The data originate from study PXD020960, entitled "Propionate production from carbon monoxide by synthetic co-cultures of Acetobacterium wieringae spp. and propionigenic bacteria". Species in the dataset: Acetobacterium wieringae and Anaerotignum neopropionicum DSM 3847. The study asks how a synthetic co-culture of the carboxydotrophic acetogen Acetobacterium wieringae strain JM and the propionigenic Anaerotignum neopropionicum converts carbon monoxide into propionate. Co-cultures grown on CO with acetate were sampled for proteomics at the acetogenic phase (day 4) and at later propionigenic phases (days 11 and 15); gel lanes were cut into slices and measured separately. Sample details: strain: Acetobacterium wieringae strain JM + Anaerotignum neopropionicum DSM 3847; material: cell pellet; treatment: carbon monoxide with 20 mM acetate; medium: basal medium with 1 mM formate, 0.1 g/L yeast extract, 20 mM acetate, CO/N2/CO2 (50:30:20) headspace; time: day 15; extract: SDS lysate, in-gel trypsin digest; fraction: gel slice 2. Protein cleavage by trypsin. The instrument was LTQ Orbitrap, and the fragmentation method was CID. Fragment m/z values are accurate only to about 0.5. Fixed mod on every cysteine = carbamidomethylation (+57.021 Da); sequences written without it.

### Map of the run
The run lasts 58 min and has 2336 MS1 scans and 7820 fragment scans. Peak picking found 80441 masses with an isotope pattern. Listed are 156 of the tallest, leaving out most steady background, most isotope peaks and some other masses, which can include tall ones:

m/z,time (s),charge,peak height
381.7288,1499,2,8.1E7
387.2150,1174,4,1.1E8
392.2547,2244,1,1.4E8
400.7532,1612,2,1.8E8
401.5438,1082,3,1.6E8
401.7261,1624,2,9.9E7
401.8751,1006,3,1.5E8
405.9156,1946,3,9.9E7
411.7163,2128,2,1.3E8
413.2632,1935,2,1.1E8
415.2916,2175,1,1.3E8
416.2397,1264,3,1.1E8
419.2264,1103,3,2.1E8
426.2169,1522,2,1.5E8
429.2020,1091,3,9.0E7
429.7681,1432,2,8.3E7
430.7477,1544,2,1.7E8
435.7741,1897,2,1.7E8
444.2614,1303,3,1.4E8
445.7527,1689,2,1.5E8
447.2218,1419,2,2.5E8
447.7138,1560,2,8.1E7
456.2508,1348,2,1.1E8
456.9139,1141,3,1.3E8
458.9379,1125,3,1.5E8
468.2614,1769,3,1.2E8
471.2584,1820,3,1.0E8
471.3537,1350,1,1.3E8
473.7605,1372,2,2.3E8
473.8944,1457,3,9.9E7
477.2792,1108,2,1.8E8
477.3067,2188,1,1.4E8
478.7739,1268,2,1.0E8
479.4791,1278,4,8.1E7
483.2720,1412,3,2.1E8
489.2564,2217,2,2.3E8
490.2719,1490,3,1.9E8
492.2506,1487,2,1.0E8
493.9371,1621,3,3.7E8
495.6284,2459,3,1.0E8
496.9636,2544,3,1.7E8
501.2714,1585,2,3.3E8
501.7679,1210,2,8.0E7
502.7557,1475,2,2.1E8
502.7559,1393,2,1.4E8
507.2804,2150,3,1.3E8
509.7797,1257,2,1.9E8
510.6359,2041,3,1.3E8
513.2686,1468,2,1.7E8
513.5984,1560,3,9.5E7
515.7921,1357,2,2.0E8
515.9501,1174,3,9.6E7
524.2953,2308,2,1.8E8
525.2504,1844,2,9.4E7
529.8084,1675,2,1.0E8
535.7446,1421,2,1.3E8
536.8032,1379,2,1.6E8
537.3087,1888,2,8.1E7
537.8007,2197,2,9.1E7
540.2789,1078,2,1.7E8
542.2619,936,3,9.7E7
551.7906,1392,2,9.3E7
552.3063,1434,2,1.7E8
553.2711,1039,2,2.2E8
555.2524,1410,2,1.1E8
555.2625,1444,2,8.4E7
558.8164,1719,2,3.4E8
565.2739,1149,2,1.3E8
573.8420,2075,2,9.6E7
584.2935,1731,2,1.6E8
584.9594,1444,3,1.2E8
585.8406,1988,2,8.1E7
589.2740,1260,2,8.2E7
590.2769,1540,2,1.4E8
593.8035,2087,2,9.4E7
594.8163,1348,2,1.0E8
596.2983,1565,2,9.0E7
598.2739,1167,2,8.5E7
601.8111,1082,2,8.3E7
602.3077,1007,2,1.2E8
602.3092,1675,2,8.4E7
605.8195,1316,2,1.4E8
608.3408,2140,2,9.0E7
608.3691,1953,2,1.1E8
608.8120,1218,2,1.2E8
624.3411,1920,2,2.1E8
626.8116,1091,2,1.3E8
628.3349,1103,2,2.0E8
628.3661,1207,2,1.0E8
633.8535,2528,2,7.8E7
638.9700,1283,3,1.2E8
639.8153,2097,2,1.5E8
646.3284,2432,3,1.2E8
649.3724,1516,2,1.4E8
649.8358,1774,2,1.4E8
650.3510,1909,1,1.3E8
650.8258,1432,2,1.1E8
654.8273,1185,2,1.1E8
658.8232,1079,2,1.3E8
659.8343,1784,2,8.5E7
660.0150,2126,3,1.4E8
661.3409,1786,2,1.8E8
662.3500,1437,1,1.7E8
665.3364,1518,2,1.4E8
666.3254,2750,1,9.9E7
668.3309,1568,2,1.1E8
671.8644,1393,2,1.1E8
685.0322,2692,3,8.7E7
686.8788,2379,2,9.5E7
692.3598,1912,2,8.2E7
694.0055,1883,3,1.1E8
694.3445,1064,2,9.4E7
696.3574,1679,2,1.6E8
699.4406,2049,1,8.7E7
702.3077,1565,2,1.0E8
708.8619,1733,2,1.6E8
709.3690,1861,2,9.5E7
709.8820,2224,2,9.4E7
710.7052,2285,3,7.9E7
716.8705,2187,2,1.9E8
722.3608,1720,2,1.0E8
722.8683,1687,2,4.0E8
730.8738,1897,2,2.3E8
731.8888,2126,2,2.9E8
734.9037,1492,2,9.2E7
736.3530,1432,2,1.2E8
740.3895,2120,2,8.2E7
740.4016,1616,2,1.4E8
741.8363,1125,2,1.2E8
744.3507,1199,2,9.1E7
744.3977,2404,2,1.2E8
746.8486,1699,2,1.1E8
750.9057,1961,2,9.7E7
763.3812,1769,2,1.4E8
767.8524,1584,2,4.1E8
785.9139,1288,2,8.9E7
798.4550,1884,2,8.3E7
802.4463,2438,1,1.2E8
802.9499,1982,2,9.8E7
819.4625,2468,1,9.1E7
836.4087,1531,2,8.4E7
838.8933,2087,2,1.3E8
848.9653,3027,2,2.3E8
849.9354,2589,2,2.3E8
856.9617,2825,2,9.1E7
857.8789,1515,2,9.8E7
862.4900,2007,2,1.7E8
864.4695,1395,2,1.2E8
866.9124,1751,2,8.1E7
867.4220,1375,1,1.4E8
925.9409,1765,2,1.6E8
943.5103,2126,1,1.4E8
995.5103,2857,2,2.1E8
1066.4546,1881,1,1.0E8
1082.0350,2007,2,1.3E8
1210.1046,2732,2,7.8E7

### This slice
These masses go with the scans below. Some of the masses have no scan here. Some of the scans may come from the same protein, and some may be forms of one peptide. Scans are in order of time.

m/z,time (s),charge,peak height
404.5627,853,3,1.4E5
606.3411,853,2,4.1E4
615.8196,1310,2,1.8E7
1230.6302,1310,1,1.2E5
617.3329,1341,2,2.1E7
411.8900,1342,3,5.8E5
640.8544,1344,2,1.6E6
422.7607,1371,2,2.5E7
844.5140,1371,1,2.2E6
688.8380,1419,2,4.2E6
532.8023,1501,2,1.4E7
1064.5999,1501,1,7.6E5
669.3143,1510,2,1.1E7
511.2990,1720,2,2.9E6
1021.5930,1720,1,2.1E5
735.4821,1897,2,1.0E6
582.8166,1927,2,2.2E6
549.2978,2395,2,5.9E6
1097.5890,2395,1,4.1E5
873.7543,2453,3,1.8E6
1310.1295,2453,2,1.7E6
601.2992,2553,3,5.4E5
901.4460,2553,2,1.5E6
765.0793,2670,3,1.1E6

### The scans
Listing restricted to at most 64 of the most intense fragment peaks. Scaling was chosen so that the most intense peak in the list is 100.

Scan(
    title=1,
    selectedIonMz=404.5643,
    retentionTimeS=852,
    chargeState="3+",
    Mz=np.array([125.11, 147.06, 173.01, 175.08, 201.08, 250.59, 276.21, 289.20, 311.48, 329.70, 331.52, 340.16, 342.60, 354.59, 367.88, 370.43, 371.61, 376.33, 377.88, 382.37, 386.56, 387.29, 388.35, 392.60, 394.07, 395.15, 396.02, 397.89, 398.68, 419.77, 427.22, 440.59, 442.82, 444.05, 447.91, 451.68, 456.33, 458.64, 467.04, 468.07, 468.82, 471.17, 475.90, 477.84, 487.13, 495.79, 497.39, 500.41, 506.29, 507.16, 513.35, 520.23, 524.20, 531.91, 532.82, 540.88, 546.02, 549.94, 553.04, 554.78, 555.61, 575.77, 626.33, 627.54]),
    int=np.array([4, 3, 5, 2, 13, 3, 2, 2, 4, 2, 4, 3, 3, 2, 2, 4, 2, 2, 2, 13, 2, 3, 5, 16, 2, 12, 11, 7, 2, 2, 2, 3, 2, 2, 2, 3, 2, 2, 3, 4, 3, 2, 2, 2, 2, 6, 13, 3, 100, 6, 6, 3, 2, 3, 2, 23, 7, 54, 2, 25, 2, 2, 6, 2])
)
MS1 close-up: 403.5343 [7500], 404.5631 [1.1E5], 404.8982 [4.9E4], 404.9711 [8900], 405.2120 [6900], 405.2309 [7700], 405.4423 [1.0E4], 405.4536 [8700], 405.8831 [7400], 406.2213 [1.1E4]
Ranked matches:
- LSGTVQSAHIAK (confidence 0.99)
Peak assignments:
147.06	y1
201.08	b2
497.39	y10-H2O 2+
506.29	y10 2+
540.88	y11-H2O 2+
549.94	y11 2+
626.33	y6

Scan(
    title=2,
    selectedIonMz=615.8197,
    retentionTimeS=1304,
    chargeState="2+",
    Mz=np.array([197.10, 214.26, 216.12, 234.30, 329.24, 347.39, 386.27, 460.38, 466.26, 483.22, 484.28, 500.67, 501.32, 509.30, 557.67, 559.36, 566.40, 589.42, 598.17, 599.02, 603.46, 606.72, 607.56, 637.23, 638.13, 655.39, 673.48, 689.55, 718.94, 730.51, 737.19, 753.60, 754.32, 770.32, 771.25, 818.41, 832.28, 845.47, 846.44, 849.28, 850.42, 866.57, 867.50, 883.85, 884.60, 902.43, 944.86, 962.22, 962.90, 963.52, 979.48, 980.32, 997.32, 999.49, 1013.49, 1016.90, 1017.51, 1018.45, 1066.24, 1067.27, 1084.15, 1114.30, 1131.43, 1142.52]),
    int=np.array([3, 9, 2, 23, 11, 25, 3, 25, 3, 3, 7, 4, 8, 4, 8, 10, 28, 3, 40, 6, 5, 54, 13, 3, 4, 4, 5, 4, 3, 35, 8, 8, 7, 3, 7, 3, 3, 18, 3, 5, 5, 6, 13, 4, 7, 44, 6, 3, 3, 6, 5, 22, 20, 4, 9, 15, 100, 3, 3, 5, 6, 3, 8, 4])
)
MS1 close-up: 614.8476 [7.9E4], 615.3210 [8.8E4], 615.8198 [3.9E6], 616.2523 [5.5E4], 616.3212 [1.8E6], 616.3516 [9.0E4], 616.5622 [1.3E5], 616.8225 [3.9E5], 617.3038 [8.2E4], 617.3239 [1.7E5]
Ranked matches:
- VNDGDGNVLLSK (confidence 0.99)
Peak assignments:
197.10	b2-NH3
214.26	b2
216.12	y2-H2O
234.30	y2
329.24	b3
347.39	y3
386.27	b4
460.38	y4
483.22	b5-H2O
484.28	b5-NH3
501.32	b5
509.30	y10 2+
559.36	y5
566.40	y11 2+
606.72	p-H2O 2+
673.48	y6
730.51	y7
754.32	b8-NH3
771.25	b8
845.47	y8
846.44	y8 M+1
866.57	b9-H2O
867.50	b9-NH3
902.43	y9
979.48	b10-H2O
997.32	b10
999.49	y10-H2O
1017.51	y10
1018.45	y10 M+1
1131.43	y11

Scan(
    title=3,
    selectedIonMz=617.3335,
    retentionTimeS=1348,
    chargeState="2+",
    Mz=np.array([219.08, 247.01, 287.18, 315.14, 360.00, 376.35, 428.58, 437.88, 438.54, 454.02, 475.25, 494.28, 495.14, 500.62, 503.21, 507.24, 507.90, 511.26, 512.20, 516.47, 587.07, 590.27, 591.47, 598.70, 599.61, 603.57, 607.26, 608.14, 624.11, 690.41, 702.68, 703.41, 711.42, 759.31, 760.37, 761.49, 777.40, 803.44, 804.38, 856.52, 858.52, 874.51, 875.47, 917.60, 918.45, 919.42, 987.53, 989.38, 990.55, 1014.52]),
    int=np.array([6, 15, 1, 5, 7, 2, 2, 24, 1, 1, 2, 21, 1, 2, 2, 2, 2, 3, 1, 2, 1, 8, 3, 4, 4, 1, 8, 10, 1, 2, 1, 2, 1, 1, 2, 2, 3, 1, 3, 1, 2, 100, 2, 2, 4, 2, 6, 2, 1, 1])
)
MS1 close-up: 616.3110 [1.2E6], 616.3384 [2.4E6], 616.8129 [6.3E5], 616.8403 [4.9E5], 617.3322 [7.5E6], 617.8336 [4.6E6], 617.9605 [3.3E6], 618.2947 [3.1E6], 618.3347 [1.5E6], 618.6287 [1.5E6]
Ranked matches:
- VFIPSSQVSNR (confidence 0.99)
Peak assignments:
219.08	a2
247.01	b2
376.35	y3
437.88	y8 2+
475.25	y4
494.28	y9 2+
608.14	p-H2O 2+
690.41	y6
760.37	y7-NH3
777.40	y7
874.51	y8
875.47	y8 M+1
987.53	y9

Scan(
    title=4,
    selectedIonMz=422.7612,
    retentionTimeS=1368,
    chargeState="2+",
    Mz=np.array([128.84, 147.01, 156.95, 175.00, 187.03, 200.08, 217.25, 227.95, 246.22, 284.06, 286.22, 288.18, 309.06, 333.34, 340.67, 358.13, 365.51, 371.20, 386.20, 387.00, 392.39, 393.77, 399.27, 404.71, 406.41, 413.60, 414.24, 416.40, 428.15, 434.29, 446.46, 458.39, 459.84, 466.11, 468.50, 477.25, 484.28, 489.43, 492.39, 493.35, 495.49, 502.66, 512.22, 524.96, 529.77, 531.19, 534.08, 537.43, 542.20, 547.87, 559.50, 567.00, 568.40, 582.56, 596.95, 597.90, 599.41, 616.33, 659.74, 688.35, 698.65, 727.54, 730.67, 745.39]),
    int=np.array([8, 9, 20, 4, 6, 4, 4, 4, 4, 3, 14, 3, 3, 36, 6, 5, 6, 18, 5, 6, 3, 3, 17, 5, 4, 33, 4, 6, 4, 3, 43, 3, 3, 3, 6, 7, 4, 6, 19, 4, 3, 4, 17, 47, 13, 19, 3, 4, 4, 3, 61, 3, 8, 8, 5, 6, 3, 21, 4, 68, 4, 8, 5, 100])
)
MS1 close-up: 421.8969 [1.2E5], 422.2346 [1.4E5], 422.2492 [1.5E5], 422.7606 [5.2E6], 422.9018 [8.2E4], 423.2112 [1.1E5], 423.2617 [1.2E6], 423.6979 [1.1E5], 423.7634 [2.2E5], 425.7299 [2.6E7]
Ranked matches:
- VGEIISVK (confidence 0.99)
Peak assignments:
147.01	y1
156.95	b2
246.22	y2
286.22	b3
333.34	y3
371.20	a4
399.27	b4
413.60	p-H2O 2+
446.46	y4
512.22	b5
559.50	y5
599.41	b6
688.35	y6
745.39	y7

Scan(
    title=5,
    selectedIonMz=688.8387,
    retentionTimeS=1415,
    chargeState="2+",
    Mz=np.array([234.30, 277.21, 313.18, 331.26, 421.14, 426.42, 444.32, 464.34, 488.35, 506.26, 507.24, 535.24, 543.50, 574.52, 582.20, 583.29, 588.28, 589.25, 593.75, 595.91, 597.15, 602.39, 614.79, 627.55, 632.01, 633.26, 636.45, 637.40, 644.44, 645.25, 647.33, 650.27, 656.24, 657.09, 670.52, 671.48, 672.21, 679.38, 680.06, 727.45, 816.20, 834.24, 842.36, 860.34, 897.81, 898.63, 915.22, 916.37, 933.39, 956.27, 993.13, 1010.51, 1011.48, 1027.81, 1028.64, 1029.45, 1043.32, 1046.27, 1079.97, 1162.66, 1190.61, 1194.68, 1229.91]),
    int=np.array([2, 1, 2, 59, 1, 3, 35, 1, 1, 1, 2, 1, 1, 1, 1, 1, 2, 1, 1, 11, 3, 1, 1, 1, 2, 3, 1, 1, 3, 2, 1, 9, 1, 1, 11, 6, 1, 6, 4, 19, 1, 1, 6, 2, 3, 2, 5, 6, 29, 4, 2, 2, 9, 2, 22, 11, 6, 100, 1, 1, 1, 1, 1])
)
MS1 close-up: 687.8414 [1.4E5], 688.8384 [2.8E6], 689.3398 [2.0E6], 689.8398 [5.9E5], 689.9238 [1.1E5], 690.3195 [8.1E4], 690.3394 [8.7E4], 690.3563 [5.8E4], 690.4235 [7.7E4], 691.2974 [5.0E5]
Ranked matches:
- GEFSNDPSVIPSK (confidence 0.99)
Peak assignments:
234.30	y2
331.26	y3
426.42	y4-H2O
444.32	y4
507.24	a5
595.91	y11 2+
633.26	b6-NH3
650.27	b6
680.06	p-H2O 2+
727.45	y7
842.36	y8
915.22	b9-H2O
916.37	b9-NH3
933.39	b9
1028.64	b10-H2O
1046.27	b10

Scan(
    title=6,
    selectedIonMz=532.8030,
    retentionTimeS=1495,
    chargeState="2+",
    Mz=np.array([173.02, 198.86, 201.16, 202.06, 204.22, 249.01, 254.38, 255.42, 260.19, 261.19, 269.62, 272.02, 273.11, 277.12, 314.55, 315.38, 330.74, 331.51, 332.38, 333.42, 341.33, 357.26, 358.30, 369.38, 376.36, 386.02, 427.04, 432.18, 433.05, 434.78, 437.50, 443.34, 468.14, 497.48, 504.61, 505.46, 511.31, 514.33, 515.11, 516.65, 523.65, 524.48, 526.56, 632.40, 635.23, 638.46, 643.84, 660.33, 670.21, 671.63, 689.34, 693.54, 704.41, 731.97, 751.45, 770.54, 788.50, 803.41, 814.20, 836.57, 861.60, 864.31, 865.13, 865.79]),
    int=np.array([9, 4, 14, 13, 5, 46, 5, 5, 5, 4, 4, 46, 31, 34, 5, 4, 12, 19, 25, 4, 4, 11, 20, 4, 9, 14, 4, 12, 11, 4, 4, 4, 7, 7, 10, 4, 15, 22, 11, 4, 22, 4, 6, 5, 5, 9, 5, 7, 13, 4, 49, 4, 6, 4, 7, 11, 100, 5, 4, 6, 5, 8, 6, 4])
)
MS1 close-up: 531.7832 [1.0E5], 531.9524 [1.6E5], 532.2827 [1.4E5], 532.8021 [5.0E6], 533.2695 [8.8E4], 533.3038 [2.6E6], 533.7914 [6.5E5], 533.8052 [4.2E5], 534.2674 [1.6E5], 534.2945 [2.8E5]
Ranked matches:
- YLVGTVVEGK (confidence 0.99)
Peak assignments:
204.22	y2
249.01	a2
277.12	b2
358.30	b3-H2O
376.36	b3
432.18	y4
514.33	y5-NH3
523.65	p-H2O 2+
632.40	y6
689.34	y7
704.41	a7
788.50	y8

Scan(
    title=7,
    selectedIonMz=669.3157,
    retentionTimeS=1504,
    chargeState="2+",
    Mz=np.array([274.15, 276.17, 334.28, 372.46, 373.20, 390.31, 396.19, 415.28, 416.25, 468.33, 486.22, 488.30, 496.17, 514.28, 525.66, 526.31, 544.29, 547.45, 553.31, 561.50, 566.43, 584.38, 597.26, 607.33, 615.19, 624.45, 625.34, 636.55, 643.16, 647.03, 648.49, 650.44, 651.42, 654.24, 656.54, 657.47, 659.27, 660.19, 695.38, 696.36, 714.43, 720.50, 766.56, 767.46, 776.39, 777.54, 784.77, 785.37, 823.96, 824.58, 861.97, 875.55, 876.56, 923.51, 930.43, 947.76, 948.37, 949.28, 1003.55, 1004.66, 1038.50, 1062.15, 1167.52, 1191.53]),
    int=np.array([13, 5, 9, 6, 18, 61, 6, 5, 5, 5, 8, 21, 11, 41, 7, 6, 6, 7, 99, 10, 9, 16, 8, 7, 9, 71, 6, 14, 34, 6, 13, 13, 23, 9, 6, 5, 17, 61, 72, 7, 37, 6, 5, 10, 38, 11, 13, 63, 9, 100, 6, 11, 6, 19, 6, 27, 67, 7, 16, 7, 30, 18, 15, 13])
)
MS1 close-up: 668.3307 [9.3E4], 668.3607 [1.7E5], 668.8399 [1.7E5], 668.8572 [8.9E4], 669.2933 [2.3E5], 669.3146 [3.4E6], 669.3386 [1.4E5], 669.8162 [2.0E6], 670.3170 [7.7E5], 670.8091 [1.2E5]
Ranked matches:
- GIEDVEAAYNEK (confidence 0.99)
Peak assignments:
276.17	y2
373.20	y3-NH3
390.31	y3
415.28	b4
486.22	a5
496.17	b5-H2O
514.28	b5
553.31	y4
584.38	y10 2+
607.33	y5-NH3
624.45	y5
660.19	p-H2O 2+
695.38	y6
714.43	b7
767.46	b8-H2O
785.37	b8
824.58	y7
923.51	y8
930.43	b9-H2O
948.37	b9
949.28	b9 M+1
1038.50	y9
1167.52	y10
1191.53	b11

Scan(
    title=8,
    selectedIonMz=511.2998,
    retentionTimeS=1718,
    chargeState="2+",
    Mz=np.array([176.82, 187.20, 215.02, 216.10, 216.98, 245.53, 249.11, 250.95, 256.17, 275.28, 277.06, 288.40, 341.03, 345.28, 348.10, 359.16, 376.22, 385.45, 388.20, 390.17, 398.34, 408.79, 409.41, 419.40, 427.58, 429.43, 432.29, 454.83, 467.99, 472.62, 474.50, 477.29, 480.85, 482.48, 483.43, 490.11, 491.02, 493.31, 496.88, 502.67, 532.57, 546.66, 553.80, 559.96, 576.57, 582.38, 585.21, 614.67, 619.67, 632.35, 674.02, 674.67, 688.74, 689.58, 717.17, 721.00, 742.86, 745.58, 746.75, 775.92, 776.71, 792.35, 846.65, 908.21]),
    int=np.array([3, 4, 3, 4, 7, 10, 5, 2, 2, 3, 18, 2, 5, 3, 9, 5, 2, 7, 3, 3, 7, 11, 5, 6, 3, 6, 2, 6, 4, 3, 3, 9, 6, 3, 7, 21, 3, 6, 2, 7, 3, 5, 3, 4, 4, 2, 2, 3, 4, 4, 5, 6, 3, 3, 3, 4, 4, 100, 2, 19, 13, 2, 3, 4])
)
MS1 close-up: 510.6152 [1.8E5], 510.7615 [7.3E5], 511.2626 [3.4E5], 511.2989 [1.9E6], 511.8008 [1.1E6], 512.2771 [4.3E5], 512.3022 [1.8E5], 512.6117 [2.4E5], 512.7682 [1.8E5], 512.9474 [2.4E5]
Ranked matches:
- IYAAIETLK (confidence 0.90)
Peak assignments:
245.53	y4 2+
249.11	a2
277.06	b2
348.10	b3
490.11	y4
491.02	y4 M+1
585.21	y5-H2O
745.58	y7
746.75	y7 M+1

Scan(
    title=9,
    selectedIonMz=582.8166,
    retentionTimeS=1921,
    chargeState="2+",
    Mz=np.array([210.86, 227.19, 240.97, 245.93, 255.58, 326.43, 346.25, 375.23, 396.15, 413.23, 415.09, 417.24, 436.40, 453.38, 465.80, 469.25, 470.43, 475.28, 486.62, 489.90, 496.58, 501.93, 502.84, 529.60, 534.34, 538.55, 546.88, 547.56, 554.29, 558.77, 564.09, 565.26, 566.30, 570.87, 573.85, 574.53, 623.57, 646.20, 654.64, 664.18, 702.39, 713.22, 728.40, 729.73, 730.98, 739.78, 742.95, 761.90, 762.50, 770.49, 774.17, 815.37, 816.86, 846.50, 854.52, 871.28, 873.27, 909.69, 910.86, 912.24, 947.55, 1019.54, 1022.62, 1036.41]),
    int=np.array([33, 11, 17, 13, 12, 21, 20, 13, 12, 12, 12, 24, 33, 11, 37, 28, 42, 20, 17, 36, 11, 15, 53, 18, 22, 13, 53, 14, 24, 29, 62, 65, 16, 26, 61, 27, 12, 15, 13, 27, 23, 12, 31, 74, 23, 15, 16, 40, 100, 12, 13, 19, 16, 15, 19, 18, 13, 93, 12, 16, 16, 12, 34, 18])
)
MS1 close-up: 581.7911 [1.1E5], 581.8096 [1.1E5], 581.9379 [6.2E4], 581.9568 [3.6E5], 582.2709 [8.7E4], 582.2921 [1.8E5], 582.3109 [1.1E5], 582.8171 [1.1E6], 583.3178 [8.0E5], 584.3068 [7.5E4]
Ranked matches:
- AALFSSIEAGAK (confidence 0.75)
- none of these (confidence 0.25)
Peak assignments:
346.25	y4
375.23	a4
475.28	y5
547.56	y11 2+
573.85	p-H2O 2+
762.50	y8
909.69	y9
910.86	y9 M+1
947.55	b10
1022.62	y10

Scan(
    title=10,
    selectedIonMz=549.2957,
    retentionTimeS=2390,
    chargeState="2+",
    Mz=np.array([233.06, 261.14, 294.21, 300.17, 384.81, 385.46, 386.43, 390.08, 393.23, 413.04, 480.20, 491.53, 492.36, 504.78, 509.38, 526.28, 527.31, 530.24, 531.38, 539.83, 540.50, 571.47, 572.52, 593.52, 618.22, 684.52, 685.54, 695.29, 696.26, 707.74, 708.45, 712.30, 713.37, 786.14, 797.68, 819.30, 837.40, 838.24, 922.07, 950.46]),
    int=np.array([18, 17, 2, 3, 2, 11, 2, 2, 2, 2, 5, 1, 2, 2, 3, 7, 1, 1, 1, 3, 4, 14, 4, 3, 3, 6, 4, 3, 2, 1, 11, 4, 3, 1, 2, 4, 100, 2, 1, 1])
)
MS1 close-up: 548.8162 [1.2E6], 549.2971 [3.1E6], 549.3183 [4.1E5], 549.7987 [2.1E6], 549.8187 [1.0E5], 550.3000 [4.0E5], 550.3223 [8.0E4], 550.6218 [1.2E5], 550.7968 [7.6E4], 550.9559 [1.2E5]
Ranked matches:
- FIEDLSVFK (confidence 0.99)
Peak assignments:
233.06	a2
261.14	b2
480.20	y4
540.50	p-H2O 2+
593.52	y5
618.22	b5
708.45	y6
819.30	y7-H2O
837.40	y7
838.24	y7 M+1

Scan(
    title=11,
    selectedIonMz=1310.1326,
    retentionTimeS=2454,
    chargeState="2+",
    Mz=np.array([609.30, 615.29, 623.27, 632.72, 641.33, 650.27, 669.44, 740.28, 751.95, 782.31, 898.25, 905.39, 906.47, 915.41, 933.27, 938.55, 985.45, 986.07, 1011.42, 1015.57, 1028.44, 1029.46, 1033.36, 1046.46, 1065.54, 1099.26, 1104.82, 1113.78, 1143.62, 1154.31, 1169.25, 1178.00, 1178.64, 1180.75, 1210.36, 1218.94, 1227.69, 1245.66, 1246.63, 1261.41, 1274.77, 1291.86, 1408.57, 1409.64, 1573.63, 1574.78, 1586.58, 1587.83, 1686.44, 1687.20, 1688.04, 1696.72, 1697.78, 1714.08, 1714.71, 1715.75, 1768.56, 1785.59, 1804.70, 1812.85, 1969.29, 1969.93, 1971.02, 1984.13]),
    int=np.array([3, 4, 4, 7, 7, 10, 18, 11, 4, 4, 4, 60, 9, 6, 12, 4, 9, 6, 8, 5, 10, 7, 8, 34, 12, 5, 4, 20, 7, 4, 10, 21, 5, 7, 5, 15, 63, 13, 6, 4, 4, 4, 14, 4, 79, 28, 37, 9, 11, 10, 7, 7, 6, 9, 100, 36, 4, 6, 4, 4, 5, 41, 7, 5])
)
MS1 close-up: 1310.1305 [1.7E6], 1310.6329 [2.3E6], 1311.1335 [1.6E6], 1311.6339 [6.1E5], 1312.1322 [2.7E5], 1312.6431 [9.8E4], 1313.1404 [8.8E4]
Against scan 5, the neutral mass is about 1242.59 Da heavier. Shared peaks include scan 5's b6, b9 and b10. Shifted by that mass: scan 5's y3 to 1573.63 (y14 here), y7 to 1969.93 (y18 here).
Ranked matches:
- GEFSNDPSVIPSKEVQPGDEIEVF (confidence 0.99)
Peak assignments:
650.27	b6
905.39	y8
906.47	y8 M+1
915.41	b9-H2O
933.27	b9
985.45	y18 2+
1028.44	b10-H2O
1033.36	y9
1046.46	b10
1113.78	b21 2+
1178.00	b22 2+
1227.69	b23 2+
1261.41	y11
1573.63	y14
1574.78	y14 M+1
1586.58	b15
1696.72	b16-H2O
1714.71	b16
1715.75	b16 M+1
1969.93	y18
1971.02	y18 M+1

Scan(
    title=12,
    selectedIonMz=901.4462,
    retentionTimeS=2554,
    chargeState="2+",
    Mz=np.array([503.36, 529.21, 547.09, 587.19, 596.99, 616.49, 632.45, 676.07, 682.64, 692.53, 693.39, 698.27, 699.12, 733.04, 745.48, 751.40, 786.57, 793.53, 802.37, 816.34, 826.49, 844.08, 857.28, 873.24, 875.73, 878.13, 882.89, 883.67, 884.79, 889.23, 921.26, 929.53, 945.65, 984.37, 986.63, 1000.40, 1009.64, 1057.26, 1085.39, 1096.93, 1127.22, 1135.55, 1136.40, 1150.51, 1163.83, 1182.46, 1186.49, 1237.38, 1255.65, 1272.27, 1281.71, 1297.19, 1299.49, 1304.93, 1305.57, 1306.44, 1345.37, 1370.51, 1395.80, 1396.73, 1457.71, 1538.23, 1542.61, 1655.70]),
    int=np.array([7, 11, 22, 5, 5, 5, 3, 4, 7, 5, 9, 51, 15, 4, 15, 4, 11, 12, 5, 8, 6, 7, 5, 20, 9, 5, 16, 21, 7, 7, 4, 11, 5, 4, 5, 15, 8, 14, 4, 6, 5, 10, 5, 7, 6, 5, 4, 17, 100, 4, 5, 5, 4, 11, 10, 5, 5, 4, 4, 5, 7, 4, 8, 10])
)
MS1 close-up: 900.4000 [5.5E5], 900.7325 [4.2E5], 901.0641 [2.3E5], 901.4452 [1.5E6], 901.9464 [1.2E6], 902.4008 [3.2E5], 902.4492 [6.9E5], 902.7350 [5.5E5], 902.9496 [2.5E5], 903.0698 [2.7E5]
Ranked matches:
- DTQSDPGTALAELENLK (confidence 0.99)
Peak assignments:
529.21	b5-H2O
547.09	b5
745.48	y6
793.53	y15 2+
802.37	b8
816.34	y7
844.08	y16 2+
873.24	b9
929.53	y8
1000.40	y9
1057.26	b11
1186.49	b12
1255.65	y12
1299.49	b13
1457.71	y14
1542.61	b15
1655.70	b16

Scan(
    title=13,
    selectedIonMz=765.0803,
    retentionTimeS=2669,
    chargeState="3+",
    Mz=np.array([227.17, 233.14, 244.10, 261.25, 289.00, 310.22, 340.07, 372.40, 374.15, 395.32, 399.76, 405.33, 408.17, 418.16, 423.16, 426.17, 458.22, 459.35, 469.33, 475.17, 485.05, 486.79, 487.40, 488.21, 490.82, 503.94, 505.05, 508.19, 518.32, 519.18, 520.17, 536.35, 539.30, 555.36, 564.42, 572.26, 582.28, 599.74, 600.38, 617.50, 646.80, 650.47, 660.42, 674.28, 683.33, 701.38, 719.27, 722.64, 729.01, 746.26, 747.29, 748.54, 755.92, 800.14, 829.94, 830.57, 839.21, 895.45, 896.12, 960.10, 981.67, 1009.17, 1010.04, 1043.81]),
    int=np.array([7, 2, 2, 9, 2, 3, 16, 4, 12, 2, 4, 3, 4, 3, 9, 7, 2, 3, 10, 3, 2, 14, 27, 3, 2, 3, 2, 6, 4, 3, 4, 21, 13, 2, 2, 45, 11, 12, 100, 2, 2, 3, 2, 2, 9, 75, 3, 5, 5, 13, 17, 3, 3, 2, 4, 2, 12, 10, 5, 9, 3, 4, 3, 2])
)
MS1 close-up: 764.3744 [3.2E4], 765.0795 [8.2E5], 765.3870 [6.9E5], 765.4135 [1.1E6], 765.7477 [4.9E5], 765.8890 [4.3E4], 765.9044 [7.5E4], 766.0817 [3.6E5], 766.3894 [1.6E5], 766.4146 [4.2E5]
Ranked matches:
- GAFVELEPGVDGLVHISQIANK (confidence 0.70)
- none of these (confidence 0.30)
Peak assignments:
261.25	y2
555.36	y5-H2O
660.42	y6
683.33	b14-H2O 2+
746.26	b7 or y21 3+
839.21	y16 2+
895.45	y17 2+
960.10	y18 2+

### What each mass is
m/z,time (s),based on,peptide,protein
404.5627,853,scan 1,LSGTVQSAHIAK,DegV domain-containing protein (A0A136WE38)
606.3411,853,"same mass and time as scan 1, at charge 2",LSGTVQSAHIAK,DegV domain-containing protein (A0A136WE38)
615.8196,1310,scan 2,VNDGDGNVLLSK,ispH
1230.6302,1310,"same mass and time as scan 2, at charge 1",VNDGDGNVLLSK,ispH
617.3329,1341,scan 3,VFIPSSQVSNR,ispH
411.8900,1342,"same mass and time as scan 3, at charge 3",VFIPSSQVSNR,ispH
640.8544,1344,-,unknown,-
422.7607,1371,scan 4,VGEIISVK,ispH
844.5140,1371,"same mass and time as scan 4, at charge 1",VGEIISVK,ispH
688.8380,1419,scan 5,GEFSNDPSVIPSK,ispH
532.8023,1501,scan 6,YLVGTVVEGK,ispH
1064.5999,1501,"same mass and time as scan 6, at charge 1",YLVGTVVEGK,ispH
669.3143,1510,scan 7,GIEDVEAAYNEK,ispH
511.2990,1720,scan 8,IYAAIETLK,DegV domain-containing protein (A0A136WE38)
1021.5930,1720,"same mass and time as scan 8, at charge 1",IYAAIETLK,DegV domain-containing protein (A0A136WE38)
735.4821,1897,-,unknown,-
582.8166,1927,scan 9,AALFSSIEAGAK (uncertain),"ispH, if the peptide is right"
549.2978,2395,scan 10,FIEDLSVFK,ispH
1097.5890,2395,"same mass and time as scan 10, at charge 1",FIEDLSVFK,ispH
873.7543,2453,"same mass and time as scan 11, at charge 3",GEFSNDPSVIPSKEVQPGDEIEVF,ispH
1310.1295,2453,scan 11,GEFSNDPSVIPSKEVQPGDEIEVF,ispH
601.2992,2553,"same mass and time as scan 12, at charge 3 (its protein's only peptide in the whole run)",DTQSDPGTALAELENLK,ABC transporter substrate-binding protein (A0A5D0WLC3) (rests on one peptide)
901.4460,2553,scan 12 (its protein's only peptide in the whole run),DTQSDPGTALAELENLK,ABC transporter substrate-binding protein (A0A5D0WLC3) (rests on one peptide)
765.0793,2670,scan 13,GAFVELEPGVDGLVHISQIANK (uncertain),"ispH, if the peptide is right"

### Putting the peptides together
- Scans 1 and 8: 2 peptides of DegV domain-containing protein (CLNEO_20180, A0A136WE38, Anaerotignum neopropionicum). These scans cover residues 91-102 and 155-163 of its 279 residues.
- Scans 2, 3, 4, 5, 6, 7, 10 and 11: 8 peptides of 4-hydroxy-3-methylbut-2-enyl diphosphate reductase (ispH, A0A136WDG3, Anaerotignum neopropionicum). These scans cover residues 339-362, 366-377, 385-396, 420-439, 565-574 and 614-621 of its 661 residues. Scans 9 and 13 may belong here too.